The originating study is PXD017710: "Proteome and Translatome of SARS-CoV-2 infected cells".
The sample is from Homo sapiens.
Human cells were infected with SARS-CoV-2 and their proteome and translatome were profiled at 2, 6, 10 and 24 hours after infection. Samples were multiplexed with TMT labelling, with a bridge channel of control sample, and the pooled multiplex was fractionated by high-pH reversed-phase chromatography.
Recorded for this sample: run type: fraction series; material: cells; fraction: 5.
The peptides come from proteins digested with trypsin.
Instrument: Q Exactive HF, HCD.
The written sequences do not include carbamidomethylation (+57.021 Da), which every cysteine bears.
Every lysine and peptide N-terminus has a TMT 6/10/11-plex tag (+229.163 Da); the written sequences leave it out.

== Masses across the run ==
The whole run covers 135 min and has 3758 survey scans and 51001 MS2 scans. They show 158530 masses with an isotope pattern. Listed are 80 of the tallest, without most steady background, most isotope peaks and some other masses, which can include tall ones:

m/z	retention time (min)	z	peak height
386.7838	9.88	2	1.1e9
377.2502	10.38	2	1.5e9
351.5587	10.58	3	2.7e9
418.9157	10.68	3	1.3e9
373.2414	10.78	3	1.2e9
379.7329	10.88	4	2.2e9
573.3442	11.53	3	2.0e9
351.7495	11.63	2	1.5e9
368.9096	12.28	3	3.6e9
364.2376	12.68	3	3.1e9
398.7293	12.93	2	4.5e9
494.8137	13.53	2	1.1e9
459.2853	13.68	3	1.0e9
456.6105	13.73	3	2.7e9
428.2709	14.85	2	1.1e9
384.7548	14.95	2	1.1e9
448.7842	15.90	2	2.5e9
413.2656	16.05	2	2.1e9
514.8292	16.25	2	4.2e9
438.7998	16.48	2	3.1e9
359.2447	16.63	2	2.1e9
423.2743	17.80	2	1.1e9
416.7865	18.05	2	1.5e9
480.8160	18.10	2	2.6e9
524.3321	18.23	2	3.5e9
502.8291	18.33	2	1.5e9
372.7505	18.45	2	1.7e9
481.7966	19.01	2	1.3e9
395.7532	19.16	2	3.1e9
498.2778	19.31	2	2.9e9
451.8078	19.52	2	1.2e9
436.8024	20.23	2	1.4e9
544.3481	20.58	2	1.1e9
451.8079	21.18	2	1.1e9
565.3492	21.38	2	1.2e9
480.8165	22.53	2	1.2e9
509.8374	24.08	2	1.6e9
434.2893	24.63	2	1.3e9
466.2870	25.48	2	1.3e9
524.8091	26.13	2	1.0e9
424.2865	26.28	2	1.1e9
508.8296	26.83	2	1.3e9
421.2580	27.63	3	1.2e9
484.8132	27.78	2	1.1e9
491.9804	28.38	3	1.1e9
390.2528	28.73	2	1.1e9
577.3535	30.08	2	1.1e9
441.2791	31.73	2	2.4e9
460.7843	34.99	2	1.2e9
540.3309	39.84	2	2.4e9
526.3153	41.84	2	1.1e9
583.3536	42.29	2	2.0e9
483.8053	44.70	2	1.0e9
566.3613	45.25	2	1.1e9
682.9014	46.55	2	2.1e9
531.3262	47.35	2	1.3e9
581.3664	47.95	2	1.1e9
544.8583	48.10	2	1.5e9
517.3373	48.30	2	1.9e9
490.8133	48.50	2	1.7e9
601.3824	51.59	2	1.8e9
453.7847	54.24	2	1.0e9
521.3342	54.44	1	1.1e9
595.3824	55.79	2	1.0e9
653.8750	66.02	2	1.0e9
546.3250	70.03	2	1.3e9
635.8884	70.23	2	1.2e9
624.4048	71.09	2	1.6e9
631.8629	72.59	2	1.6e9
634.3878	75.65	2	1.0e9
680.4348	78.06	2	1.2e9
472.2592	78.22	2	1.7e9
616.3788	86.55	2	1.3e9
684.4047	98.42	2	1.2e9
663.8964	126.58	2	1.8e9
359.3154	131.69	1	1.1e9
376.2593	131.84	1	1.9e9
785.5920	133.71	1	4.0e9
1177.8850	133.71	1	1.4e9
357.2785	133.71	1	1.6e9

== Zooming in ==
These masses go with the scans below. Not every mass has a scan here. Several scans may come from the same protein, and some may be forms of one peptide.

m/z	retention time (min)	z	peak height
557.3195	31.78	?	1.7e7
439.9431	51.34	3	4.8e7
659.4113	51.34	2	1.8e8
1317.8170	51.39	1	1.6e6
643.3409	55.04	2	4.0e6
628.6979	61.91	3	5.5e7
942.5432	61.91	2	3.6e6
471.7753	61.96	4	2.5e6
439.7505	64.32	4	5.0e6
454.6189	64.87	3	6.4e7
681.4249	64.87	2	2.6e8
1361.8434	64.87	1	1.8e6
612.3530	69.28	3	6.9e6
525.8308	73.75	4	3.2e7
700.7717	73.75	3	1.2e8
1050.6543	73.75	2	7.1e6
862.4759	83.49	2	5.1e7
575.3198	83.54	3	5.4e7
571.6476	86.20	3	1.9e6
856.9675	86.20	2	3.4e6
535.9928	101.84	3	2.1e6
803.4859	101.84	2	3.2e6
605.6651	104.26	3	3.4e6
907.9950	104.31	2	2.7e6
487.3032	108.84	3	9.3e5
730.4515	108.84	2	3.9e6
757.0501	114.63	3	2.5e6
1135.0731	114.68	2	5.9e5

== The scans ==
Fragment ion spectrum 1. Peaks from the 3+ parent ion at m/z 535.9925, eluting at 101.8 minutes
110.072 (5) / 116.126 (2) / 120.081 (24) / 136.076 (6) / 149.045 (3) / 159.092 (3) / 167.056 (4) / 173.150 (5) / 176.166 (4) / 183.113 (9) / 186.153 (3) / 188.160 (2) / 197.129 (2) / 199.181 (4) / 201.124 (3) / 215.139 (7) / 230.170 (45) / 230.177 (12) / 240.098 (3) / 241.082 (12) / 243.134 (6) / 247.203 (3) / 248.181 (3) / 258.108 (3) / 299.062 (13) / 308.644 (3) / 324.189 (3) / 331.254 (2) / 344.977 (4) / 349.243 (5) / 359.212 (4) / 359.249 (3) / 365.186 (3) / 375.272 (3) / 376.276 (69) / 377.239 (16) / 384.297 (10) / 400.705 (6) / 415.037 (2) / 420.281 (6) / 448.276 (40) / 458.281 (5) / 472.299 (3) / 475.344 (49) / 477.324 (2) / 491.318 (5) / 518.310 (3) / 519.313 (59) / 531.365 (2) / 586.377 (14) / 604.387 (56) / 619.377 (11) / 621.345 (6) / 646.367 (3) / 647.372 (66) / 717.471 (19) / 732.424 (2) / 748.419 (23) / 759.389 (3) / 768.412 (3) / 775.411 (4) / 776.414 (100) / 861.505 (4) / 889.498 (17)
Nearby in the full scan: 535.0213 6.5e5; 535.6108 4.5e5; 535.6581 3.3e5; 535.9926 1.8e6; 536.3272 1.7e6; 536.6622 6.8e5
Annotated peaks: y1 +K (376.276); y2 +V (475.344); y3 +E (604.387); y4 +I (717.471); b1 +F (377.239); b2 +A (448.276); b3 +A (519.313); b4 +Q (647.372); b5 +E (776.414); b6 +L (889.498); y1-NH3 (359.249); y3-H2O (586.377); b5-NH3 (759.389); a1 (349.243); a2 (420.281); a3 (491.318); a4 (619.377); a5 (748.419); a6 (861.505); int. EL-CO (215.139); int. QE-H2O (240.098); int. EL (243.134); int. QE (258.108); imm(F) (120.081); tag ion (230.170)
Call: FAAQELIEVK 0.99

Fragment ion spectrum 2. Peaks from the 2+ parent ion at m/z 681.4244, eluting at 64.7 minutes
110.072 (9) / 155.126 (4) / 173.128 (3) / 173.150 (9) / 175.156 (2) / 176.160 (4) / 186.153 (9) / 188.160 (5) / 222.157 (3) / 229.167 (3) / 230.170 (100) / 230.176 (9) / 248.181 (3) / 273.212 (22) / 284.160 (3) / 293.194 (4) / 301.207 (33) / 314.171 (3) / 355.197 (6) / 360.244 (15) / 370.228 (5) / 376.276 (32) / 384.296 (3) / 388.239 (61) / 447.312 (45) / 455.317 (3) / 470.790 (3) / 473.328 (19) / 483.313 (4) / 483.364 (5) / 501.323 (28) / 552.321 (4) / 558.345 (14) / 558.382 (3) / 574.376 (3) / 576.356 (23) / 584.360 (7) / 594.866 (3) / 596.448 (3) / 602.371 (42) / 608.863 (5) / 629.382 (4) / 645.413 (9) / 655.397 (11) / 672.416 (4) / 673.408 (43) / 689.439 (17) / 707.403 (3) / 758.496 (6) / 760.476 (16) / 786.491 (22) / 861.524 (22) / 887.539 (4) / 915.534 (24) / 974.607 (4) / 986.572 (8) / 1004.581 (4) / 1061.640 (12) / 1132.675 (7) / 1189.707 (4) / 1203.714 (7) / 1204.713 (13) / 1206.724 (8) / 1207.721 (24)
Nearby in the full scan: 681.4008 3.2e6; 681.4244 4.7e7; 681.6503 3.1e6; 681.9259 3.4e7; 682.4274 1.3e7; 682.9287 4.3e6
Annotated peaks: y1 +K (376.276); y2 +A (447.312); y3 +E (576.356); y4 +L (689.439); y5 +A (760.476); y6 +T (861.524); y7 +I (974.607); y8 +S (1061.640); b1 +A (301.207); b2 +S (388.239); b3 +I (501.323); b4 +T (602.371); b5 +A (673.408); b6 +L (786.491); b7 +E (915.534); b8 +A (986.572); y3-H2O (558.345); b2-H2O (370.228); b3-H2O (483.313); b4-H2O (584.360); b5-H2O (655.397); a1 (273.212); a2 (360.244); a3 (473.328); a4 (574.376); a5 (645.413); a6 (758.496); a7 (887.539); parent-H2O++ (672.416); int. ALE (314.171); tag ion (230.170)
Call: ASITALEAK 0.99

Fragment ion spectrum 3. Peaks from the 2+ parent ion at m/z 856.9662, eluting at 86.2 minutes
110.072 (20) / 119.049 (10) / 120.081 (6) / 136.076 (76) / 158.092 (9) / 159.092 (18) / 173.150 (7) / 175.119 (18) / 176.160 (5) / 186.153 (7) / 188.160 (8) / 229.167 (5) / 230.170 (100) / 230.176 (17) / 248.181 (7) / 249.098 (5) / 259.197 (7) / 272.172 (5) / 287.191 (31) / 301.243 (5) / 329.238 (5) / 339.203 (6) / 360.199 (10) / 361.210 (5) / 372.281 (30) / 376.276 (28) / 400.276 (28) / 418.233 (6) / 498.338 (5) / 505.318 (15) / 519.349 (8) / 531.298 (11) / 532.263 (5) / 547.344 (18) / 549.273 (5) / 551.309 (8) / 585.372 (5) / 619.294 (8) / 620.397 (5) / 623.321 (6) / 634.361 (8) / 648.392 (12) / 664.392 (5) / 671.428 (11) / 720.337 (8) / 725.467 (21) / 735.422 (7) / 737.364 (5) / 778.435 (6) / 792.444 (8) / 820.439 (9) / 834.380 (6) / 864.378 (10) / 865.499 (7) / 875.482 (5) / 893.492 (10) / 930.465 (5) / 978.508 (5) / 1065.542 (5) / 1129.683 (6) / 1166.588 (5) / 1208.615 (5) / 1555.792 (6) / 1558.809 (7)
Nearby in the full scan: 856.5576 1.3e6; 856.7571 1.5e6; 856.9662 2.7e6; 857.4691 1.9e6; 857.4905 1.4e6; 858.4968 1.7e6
Annotated peaks: y1 +K (376.276); y2 +E (505.318); y3 +E (634.361); y4 +W (820.439); y6 +GT (978.508); y7 +S (1065.542); y8 +T (1166.588); b1 +G (287.191); b2 +I (400.276); b3 +F (547.344); b4 +T (648.392); b5 +S (735.422); b6 +G (792.444); b7 +T (893.492); b9 +WE (1208.615); b7-H2O (875.482); a1 (259.197); a2 (372.281); a3 (519.349); a4 (620.397); a7 (865.499); imm(F) (120.081); imm(W) (159.092); tag ion (230.170)
Call: GIFTSGTWEEK 0.99

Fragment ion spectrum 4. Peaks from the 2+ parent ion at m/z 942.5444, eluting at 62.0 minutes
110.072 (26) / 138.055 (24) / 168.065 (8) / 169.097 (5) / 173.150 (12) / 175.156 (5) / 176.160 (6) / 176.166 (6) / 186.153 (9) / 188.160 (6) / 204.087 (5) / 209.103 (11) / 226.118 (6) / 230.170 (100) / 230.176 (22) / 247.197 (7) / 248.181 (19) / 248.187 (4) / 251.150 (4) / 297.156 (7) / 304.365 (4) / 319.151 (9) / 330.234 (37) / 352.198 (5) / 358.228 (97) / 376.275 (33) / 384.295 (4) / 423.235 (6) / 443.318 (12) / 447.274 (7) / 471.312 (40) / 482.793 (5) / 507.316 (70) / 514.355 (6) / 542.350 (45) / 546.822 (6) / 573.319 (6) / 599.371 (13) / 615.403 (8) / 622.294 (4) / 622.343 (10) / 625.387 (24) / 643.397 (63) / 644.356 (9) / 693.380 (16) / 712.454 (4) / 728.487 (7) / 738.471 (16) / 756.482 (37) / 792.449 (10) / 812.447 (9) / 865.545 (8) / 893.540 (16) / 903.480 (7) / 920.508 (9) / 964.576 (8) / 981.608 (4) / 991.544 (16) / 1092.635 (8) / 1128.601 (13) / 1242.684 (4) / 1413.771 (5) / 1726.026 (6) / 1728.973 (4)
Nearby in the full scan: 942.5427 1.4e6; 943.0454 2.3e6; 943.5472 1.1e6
Annotated peaks: y1 +K (376.275); y2 +M (507.316); y3 +D (622.343); y4 +A (693.380); y5 +V (792.449); y6 +Q (920.508); y7 +A (991.544); y8 +H (1128.601); y11 +ATL (1413.771); b1 +Q (358.228); b2 +I (471.312); b3 +A (542.350); b4 +T (643.397); b5 +L (756.482); b6 +H (893.540); b6++ (447.274); b7 +A (964.576); b7++ (482.793); b8 +Q (1092.635); b8++ (546.822); y6-NH3 (903.480); b4-H2O (625.387); b5-H2O (738.471); a1 (330.234); a2 (443.318); a3 (514.355); a4 (615.403); a5 (728.487); a6 (865.545); int. HA (209.103); int. LH (251.150); int. TLH (352.198); int. ATLH (423.235); imm(H) (110.072); tag ion (230.170)
Call: QIATLHAQVADMK 0.99

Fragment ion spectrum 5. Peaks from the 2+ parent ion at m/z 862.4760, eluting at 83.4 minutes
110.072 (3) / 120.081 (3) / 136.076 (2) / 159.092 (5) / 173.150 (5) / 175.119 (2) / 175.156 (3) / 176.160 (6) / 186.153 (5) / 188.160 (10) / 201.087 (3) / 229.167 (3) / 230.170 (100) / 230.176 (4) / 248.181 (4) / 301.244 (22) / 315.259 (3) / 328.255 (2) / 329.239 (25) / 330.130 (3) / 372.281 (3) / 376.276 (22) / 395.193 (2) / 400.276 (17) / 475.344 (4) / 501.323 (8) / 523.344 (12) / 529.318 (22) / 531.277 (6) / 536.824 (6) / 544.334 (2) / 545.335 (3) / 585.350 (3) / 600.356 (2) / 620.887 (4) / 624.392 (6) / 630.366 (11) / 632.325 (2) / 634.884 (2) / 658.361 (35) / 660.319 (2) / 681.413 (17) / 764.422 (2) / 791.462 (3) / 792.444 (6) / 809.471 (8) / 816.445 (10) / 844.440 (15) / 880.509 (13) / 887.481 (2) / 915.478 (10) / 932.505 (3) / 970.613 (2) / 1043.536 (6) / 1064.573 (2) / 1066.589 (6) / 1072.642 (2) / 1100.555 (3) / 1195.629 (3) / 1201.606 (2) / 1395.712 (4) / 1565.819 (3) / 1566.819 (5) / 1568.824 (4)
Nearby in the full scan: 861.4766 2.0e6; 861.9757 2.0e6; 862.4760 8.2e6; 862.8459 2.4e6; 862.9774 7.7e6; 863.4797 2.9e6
Annotated peaks: y1 +K (376.276); y2 +F (523.344); y3 +T (624.392); y4 +G (681.413); y5 +Q (809.471); y6 +A (880.509); y7 +W (1066.589); y8 +E (1195.629); y10 +AE (1395.712); b1 +V (329.239); b2 +A (400.276); b3 +E (529.318); b4 +E (658.361); b5 +W (844.440); b6 +A (915.478); b7 +Q (1043.536); b8 +G (1100.555); b9 +T (1201.606); y5-H2O (791.462); y5-NH3 (792.444); a1 (301.244); a2 (372.281); a3 (501.323); a4 (630.366); a5 (816.445); a6 (887.481); int. AE (201.087); int. AEE (330.130); imm(F) (120.081); imm(W) (159.092); tag ion (230.170)
Call: VAEEWAQGTFK 0.99

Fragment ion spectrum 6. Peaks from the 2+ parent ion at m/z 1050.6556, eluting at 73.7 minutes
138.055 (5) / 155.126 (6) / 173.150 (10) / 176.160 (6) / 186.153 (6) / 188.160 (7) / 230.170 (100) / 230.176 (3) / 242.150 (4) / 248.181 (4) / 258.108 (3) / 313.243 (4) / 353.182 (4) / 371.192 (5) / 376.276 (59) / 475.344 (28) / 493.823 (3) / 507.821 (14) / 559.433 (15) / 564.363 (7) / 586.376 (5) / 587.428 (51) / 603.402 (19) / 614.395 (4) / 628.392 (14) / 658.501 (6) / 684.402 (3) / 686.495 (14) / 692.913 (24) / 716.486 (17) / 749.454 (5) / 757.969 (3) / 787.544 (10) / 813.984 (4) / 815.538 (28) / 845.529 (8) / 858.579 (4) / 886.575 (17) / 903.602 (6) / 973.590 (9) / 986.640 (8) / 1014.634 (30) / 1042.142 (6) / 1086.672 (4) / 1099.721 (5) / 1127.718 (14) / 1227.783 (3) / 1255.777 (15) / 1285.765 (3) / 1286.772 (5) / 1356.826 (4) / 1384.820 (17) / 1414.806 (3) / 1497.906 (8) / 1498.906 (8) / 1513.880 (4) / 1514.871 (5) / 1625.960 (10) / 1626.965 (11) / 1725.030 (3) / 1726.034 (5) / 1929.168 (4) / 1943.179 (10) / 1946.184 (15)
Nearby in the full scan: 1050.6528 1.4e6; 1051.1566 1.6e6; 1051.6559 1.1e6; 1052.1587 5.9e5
Annotated peaks: y1 +K (376.276); y2 +V (475.344); y3 +Q (603.402); y4 +L (716.486); y5 +E (845.529); y6 +Q (973.590); y7 +L (1086.672); y9 +AQ (1285.765); y10 +E (1414.806); y11 +V (1513.880); b1 +K (587.428); b2 +V (686.495); b3 +E (815.538); b4 +A (886.575); b5 +Q (1014.634); b6 +L (1127.718); b6++ (564.363); b7 +Q (1255.777); b7++ (628.392); b8 +E (1384.820); b8++ (692.913); b9 +L (1497.906); b9++ (749.454); b10 +Q (1625.960); b11 +V (1725.030); y3-NH3 (586.376); b8-NH3++ (684.402); a1 (559.433); a2 (658.501); a3 (787.544); a4 (858.579); a5 (986.640); a6 (1099.721); a7 (1227.783); a8 (1356.826); parent-NH3++ (1042.142); int. QL (242.150); int. QE (258.108); int. LQE-H2O (353.182); int. LQE (371.192); tag ion (230.170); y9 isotope (1286.772); b9 isotope (1498.906); y11 isotope (1514.871); b10 isotope (1626.965); b11 isotope (1726.034)
Call: KVEAQLQELQVK 0.99

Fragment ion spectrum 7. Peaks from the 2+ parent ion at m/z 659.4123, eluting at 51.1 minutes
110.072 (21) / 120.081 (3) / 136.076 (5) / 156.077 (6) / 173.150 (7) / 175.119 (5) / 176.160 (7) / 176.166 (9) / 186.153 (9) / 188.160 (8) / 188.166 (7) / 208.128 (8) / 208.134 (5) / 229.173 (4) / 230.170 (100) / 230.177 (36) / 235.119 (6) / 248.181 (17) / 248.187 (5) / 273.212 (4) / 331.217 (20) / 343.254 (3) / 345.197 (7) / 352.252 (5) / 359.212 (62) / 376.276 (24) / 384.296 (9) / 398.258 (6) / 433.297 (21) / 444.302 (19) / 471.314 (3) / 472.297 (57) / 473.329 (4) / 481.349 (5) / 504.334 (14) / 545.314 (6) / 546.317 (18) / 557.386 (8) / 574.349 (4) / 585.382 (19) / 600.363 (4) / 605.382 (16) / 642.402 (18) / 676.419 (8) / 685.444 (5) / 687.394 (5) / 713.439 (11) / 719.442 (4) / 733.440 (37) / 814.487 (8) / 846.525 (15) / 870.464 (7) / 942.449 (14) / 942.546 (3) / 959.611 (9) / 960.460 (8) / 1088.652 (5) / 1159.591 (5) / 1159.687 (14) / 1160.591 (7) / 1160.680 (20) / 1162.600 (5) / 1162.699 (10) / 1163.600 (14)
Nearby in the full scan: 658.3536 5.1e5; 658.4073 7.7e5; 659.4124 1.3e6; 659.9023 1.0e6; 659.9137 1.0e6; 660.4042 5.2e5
Annotated peaks: y1 +K (376.276); y2 +G (433.297); y3 +A (504.334); y4 +T (605.382); y5 +A (676.419); y6 +G (733.440); y7 +I (846.525); y8 +L (959.611); b1 +E (359.212); b2 +L (472.297); b3 +I (585.382); b4 +G (642.402); b5 +A (713.439); b6 +T (814.487); b8 +AG (942.546); a1 (331.217); a2 (444.302); a3 (557.386); a5 (685.444); tag ion (230.170)
Call: ELIGATAGK 0.99

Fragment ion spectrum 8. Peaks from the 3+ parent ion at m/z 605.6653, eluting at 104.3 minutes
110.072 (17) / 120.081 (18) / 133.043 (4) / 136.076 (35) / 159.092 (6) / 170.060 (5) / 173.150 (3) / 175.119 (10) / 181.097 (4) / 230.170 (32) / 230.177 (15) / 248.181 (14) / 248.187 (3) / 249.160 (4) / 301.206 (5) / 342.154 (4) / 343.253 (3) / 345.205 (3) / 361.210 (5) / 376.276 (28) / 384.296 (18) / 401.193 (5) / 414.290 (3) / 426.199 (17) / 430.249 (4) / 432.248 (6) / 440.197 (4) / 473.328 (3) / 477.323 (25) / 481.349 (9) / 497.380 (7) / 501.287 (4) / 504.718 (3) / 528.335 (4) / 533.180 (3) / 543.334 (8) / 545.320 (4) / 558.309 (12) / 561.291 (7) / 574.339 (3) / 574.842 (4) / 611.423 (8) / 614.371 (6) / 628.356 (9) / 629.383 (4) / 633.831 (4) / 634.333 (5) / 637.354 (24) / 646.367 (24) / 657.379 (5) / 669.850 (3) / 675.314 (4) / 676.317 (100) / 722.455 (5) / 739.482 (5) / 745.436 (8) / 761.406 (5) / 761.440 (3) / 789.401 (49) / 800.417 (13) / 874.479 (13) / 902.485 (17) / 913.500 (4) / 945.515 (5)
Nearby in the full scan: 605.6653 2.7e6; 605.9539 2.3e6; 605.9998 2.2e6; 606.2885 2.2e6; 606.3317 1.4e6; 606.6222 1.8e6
Annotated peaks: y1 +K (376.276); y2 +T (477.323); y3 +C (637.354); y4 +Y (800.417); y5 +L (913.500); b1 +M (361.210); b2 +A (432.248); b3 +E (561.291); b4 +D (676.317); b5 +L (789.401); b6 +I (902.485); a5 (761.406); imm(C(cam)) (133.043); imm(Y) (136.076); tag ion (230.170)
Call: MAEDLILYCTK 0.99

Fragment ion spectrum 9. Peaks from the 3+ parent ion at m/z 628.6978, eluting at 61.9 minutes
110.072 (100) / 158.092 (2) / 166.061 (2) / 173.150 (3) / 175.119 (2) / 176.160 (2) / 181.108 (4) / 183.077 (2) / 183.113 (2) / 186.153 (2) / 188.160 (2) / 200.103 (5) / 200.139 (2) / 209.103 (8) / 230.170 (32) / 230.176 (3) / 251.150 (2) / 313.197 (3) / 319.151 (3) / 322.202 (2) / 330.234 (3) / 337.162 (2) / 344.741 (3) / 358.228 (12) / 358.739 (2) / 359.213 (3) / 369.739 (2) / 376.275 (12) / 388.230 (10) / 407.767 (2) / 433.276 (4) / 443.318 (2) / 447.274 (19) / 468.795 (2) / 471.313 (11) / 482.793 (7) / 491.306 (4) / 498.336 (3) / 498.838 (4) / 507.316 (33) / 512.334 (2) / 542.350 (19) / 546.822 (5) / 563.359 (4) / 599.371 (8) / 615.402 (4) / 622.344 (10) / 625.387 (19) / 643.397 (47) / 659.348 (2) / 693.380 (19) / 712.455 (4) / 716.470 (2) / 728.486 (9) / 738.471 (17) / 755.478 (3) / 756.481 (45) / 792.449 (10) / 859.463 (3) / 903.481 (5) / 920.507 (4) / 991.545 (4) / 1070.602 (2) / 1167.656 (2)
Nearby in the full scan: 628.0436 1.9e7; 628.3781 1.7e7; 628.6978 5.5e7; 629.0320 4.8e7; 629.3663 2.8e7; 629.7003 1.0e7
Same neutral mass as scan 4, at another charge and at about the same time. Recurring here: that scan's b8++, y1, y2, y3, y4, y5, y6 and y7.
Annotated peaks: y1 +K (376.275); y2 +M (507.316); y3 +D (622.344); y4 +A (693.380); y5 +V (792.449); y6 +Q (920.507); y7 +A (991.545); b1 +Q (358.228); b2 +I (471.313); b3 +A (542.350); b4 +T (643.397); b5 +L (756.481); b6++ +H (447.274); b7++ +A (482.793); b8++ +Q (546.822); y6-NH3 (903.481); b4-H2O (625.387); b5-H2O (738.471); a1 (330.234); a2 (443.318); a4 (615.402); a5 (728.486); int. HA-CO (181.108); int. AQ (200.103); int. HA (209.103); int. LH (251.150); int. HAQ (337.162); imm(H) (110.072); tag ion (230.170)
Call: QIATLHAQVADMK 0.99

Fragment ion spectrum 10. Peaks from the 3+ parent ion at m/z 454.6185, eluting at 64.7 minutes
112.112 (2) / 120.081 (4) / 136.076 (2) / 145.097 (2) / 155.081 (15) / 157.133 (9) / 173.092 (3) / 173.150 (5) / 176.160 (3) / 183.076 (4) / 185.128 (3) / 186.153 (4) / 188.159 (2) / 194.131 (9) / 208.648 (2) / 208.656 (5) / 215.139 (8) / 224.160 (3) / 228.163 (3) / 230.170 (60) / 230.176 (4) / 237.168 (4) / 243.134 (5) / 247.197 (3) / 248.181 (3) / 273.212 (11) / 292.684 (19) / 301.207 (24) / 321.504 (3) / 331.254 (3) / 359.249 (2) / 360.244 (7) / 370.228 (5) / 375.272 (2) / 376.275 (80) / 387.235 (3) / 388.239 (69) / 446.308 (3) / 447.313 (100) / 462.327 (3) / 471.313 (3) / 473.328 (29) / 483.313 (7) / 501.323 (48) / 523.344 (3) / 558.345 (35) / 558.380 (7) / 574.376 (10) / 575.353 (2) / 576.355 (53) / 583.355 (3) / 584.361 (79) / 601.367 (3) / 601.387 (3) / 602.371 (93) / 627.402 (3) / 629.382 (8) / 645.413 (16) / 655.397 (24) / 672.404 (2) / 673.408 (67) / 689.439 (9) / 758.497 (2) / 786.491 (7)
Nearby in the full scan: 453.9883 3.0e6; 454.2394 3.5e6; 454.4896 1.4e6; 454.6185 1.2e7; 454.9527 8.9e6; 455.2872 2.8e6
The same neutral mass as scan 2, in a different charge state and at about the same time. Shared peaks include that scan's b3, b4, b5, b6, y1, y2, y3 and y4.
Annotated peaks: y1 +K (376.275); y2 +A (447.313); y2++ (224.160); y3 +E (576.355); y4 +L (689.439); b1 +A (301.207); b2 +S (388.239); b3 +I (501.323); b4 +T (602.371); b5 +A (673.408); b6 +L (786.491); y1-NH3 (359.249); y3-H2O (558.345); b2-H2O (370.228); b3-H2O (483.313); b4-H2O (584.361); b5-H2O (655.397); a1 (273.212); a2 (360.244); a3 (473.328); a4 (574.376); a5 (645.413); a6 (758.497); int. TA-CO (145.097); int. TA-H2O (155.081); int. AL-CO (157.133); int. TA (173.092); int. AL (185.128); int. IT (215.139); int. LE (243.134); tag ion (230.170)
Call: ASITALEAK 0.99

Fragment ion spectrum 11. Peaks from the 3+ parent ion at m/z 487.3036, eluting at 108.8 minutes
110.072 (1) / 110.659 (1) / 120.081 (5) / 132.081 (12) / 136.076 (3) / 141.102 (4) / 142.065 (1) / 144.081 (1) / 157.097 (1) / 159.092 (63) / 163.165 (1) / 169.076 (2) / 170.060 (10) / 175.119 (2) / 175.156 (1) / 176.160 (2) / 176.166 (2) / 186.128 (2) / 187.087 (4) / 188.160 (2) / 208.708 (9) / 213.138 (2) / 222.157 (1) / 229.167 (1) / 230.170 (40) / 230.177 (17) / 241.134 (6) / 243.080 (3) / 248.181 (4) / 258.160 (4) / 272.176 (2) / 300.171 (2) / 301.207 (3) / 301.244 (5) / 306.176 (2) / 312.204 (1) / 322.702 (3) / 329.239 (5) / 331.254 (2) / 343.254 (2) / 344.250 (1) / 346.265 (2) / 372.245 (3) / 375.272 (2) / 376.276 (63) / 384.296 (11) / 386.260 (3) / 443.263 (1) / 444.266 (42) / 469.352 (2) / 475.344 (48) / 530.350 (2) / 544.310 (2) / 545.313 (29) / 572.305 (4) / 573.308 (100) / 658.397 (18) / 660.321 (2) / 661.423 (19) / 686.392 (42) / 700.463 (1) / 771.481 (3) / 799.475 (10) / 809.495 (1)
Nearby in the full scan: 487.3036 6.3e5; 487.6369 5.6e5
Annotated peaks: y1 +K (376.276); y2 +V (475.344); y3 +W (661.423); b1 +V (329.239); b2 +D (444.266); b3 +E (573.308); b4 +I (686.392); b5 +I (799.475); y3-NH3++ (322.702); a1 (301.244); a3 (545.313); a4 (658.397); a5 (771.481); int. IW-CO (272.176); int. IW (300.171); imm(W) (159.092); tag ion (230.170)
Call: VDEIIWVK 0.99

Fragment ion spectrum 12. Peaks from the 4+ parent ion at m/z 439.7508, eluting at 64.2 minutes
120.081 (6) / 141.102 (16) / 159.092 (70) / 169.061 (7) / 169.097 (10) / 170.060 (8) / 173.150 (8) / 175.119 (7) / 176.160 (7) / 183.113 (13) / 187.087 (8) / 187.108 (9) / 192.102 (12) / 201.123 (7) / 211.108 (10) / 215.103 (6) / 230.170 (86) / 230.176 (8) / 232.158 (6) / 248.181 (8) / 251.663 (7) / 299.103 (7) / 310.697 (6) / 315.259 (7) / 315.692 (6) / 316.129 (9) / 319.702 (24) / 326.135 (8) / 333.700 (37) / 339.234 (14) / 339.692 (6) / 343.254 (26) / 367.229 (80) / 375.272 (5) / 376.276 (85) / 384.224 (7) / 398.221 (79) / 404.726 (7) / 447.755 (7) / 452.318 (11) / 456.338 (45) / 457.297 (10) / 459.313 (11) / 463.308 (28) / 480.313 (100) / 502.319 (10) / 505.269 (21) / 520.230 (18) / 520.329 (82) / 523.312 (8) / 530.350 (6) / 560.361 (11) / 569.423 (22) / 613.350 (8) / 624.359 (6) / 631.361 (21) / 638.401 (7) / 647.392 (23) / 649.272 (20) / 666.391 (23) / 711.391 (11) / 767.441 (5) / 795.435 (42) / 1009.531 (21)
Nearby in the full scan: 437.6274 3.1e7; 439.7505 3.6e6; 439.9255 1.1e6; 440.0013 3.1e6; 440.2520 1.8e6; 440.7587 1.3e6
Annotated peaks: y1 +K (376.276); y2 +S (463.308); y2++ (232.158); y3 +G (520.329); b1 +H (367.229); b2 +L (480.313); b3 +W (666.391); b3++ (333.700); b4 +E (795.435); b4++ (398.221); b5++ +V (447.755); b6 +D (1009.531); b6++ (505.269); y3-H2O (502.319); y3-H2O++ (251.663); y4-NH3 (631.361); y4-H2O++ (315.692); a1 (339.234); a2 (452.318); a3 (638.401); a4 (767.441); int. VD-CO (187.108); int. VD (215.103); int. WE (316.129); imm(W) (159.092); tag ion (230.170)
Call: HLWEVDVQGSK 0.99

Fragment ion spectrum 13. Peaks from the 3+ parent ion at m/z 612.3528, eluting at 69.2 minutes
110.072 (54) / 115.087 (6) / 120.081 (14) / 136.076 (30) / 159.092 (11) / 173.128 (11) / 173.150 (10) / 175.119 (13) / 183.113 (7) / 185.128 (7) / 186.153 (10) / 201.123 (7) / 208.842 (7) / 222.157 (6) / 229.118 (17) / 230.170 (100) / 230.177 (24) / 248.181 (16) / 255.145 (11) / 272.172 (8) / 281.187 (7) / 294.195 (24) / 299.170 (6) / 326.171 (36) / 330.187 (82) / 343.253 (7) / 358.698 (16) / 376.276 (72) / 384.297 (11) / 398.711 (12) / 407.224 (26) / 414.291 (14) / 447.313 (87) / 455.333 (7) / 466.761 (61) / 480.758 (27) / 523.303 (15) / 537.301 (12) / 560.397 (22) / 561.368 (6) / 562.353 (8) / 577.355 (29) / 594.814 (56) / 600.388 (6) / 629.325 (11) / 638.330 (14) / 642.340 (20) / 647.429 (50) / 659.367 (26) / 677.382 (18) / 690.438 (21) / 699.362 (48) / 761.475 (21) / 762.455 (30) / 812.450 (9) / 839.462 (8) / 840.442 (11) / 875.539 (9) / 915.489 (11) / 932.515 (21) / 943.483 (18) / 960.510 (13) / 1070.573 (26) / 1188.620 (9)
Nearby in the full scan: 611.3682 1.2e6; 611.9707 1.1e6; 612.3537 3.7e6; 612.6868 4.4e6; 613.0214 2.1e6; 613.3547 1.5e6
Annotated peaks: y1 +K (376.276); y2 +A (447.313); y3 +L (560.397); y4 +S (647.429); y5 +D (762.455); y6 +L (875.539); b4 (659.367); b4++ (330.187); b5++ +G (358.698); b6++ +P (407.224); b7 +F (960.510); b7++ (480.758); b8++ +L (537.301); b9 +D (1188.620); b9++ (594.814); b10++ +S (638.330); b4-NH3 (642.340); b5-NH3 (699.362); b6-NH3++ (398.711); b7-NH3 (943.483); b10-H2O++ (629.325); a7 (932.515); int. SL-CO (173.128); int. SL-H2O (183.113); int. LA (185.128); int. SL (201.123); int. LD (229.118); imm(F) (120.081); tag ion (230.170)
Call: TRGDGPFLDSLAK 0.99

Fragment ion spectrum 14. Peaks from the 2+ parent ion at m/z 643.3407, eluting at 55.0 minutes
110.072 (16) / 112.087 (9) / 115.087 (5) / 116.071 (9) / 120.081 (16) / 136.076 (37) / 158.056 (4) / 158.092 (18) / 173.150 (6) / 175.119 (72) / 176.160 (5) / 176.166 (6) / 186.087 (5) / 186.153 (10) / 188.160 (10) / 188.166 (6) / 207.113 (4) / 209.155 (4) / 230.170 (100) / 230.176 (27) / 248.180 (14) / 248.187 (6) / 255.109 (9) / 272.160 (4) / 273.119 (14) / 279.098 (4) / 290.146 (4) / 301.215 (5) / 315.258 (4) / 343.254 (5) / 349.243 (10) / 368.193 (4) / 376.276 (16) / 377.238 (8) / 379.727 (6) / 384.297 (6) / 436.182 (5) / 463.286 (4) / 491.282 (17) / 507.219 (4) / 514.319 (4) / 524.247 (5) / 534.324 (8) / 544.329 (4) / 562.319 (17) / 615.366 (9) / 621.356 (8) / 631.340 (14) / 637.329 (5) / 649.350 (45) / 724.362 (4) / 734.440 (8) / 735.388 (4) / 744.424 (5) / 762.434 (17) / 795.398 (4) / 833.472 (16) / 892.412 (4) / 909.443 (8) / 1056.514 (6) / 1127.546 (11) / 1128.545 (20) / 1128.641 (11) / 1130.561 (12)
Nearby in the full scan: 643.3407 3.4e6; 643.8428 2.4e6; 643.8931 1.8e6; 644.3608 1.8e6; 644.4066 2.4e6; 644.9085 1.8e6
Annotated peaks: y1 +R (175.119); y2 +D (290.146); y4 +AY (524.247); y5 +I (637.329); y6 +S (724.362); y7 +A (795.398); y8 +N (909.443); b1 +F (377.238); b2 +N (491.282); b3 +A (562.319); b4 +S (649.350); b5 +I (762.434); b6 +A (833.472); y1-NH3 (158.092); y2-NH3 (273.119); y3-NH3 (436.182); y4-NH3 (507.219); y8-NH3 (892.412); b4-H2O (631.340); b5-H2O (744.424); a1 (349.243); a2 (463.286); a3 (534.324); a4 (621.356); a5 (734.440); int. NA (186.087); int. ASI (272.160); int. YD (279.098); imm(R-NH3) (112.087); imm(F) (120.081); imm(Y) (136.076); tag ion (230.170)
Call: FNASIAYDR 0.99

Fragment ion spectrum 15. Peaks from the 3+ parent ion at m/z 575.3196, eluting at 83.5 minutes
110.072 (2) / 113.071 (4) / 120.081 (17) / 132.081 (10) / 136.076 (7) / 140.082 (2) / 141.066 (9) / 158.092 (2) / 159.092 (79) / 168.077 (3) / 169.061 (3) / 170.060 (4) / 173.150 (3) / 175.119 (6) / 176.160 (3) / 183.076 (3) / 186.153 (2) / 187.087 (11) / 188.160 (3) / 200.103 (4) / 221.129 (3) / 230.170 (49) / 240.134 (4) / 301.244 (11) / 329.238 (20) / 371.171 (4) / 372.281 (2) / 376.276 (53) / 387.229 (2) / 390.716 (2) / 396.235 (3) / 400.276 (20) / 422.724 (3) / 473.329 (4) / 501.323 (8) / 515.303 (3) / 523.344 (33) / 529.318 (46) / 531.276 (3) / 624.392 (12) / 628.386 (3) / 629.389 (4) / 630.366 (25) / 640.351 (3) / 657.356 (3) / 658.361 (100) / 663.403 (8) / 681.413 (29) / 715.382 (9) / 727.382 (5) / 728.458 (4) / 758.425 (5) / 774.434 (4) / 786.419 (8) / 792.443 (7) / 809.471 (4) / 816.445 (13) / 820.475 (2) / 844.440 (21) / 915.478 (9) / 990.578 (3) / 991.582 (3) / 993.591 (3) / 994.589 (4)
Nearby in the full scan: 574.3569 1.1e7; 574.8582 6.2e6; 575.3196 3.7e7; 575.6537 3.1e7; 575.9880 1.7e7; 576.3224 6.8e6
The same neutral mass as scan 5, in a different charge state and at about the same time. Recurring here: scan 5's b4, b5, b6, y1, y2, y3, y4 and y5.
Annotated peaks: y1 +K (376.276); y2 +F (523.344); y3 +T (624.392); y4 +G (681.413); y5 +Q (809.471); b1 +V (329.238); b2 +A (400.276); b3 +E (529.318); b4 +E (658.361); b5 +W (844.440); b6 +A (915.478); y4-H2O (663.403); y5-NH3 (792.443); y5-H2O++ (396.235); b4-H2O (640.351); a1 (301.244); a2 (372.281); a3 (501.323); a4 (630.366); a5 (816.445); int. AQ (200.103); imm(F) (120.081); imm(W) (159.092); tag ion (230.170)
Call: VAEEWAQGTFK 0.99

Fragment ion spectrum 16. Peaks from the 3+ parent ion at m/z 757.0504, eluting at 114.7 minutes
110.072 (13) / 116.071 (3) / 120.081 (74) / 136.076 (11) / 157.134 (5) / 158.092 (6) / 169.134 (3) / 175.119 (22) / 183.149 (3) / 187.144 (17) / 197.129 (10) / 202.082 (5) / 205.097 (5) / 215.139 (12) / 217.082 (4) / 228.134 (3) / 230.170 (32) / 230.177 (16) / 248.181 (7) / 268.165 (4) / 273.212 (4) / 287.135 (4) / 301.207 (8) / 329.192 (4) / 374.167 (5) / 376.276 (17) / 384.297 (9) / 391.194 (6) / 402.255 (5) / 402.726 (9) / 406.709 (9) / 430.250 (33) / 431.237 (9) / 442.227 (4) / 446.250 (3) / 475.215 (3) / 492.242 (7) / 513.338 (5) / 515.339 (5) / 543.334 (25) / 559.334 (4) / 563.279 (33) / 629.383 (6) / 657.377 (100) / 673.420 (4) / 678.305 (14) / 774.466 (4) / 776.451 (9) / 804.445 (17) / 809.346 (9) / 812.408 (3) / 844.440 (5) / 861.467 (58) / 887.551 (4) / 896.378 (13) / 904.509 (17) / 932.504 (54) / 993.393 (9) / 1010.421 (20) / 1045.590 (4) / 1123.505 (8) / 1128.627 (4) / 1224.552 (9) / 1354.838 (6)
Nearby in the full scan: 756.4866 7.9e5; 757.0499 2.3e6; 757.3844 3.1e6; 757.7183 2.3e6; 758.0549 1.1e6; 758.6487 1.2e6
Annotated peaks: y1 +R (175.119); y3 +SE (391.194); y4 +T (492.242); y5 +A (563.279); y6 +D (678.305); y7 +M (809.346); y8 +S (896.378); y9 +N (1010.421); y10 +L (1123.505); y11 +T (1224.552); b1 +A (301.207); b2 +E (430.250); b3 +L (543.334); b4 +N (657.377); b5 +F (804.445); b6 +G (861.467); b7 +A (932.504); b8 +I (1045.590); y1-NH3 (158.092); y2-NH3 (287.135); y3-NH3 (374.167); y4-NH3 (475.215); y9-NH3 (993.393); b6-NH3 (844.440); b9-H2O (1128.627); a1 (273.212); a2 (402.255); a3 (515.339); a4 (629.383); a5 (776.451); a7 (904.509); int. IT-CO (187.144); int. IT-H2O (197.129); int. NS (202.082); int. FG (205.097); int. IT (215.139); int. SE (217.082); int. LN (228.134); imm(F) (120.081); tag ion (230.170)
Call: AELNFGAITLNSMDATSER 0.99

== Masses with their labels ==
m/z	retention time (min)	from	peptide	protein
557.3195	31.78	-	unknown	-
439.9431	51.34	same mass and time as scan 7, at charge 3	ELIGATAGK	ASL
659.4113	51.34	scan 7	ELIGATAGK	ASL
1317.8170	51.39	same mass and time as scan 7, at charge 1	ELIGATAGK	ASL
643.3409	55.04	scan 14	FNASIAYDR	ASL
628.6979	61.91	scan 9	QIATLHAQVADMK	MYH9
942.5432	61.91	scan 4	QIATLHAQVADMK	MYH9
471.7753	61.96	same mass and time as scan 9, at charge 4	QIATLHAQVADMK	MYH9
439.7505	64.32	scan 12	HLWEVDVQGSK	ASL
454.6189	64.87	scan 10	ASITALEAK	MYH9
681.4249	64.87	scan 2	ASITALEAK	MYH9
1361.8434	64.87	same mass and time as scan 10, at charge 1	ASITALEAK	MYH9
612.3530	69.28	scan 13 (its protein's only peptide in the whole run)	TRGDGPFLDSLAK	ARPIN (or a close relative) (rests on one peptide)
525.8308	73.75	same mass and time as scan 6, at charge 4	KVEAQLQELQVK	MYH9
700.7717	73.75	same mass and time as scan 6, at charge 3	KVEAQLQELQVK	MYH9
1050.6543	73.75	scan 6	KVEAQLQELQVK	MYH9
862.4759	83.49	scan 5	VAEEWAQGTFK	ASL
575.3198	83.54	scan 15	VAEEWAQGTFK	ASL
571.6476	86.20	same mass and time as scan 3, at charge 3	GIFTSGTWEEK	RAB3GAP1
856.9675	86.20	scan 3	GIFTSGTWEEK	RAB3GAP1
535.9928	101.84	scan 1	FAAQELIEVK	METTL3
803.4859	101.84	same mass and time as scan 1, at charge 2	FAAQELIEVK	METTL3
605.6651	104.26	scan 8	MAEDLILYCTK	ASL
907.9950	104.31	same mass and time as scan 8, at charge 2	MAEDLILYCTK	ASL
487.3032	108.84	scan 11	VDEIIWVK	METTL3
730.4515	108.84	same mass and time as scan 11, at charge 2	VDEIIWVK	METTL3
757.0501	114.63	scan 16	AELNFGAITLNSMDATSER	ASL
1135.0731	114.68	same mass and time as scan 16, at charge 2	AELNFGAITLNSMDATSER	ASL

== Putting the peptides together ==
- Scans 1 and 11: 2 peptides of N(6)-adenosine-methyltransferase catalytic subunit METTL3 (METTL3, Q86U44). These scans cover residues 123-132 and 452-459 of its 580 residues.
- Scans 2, 4, 6, 9 and 10: 3 peptides of Myosin-9 (MYH9, P35579). These scans cover residues 1249-1260, 1358-1370 and 1807-1815 of its 1960 residues.
- Scans 5, 7, 8, 12, 14, 15 and 16: 6 peptides of Argininosuccinate lyase (ASL, P04424). These scans cover residues 24-43, 70-80, 98-106, 218-236 and 256-266 of its 464 residues.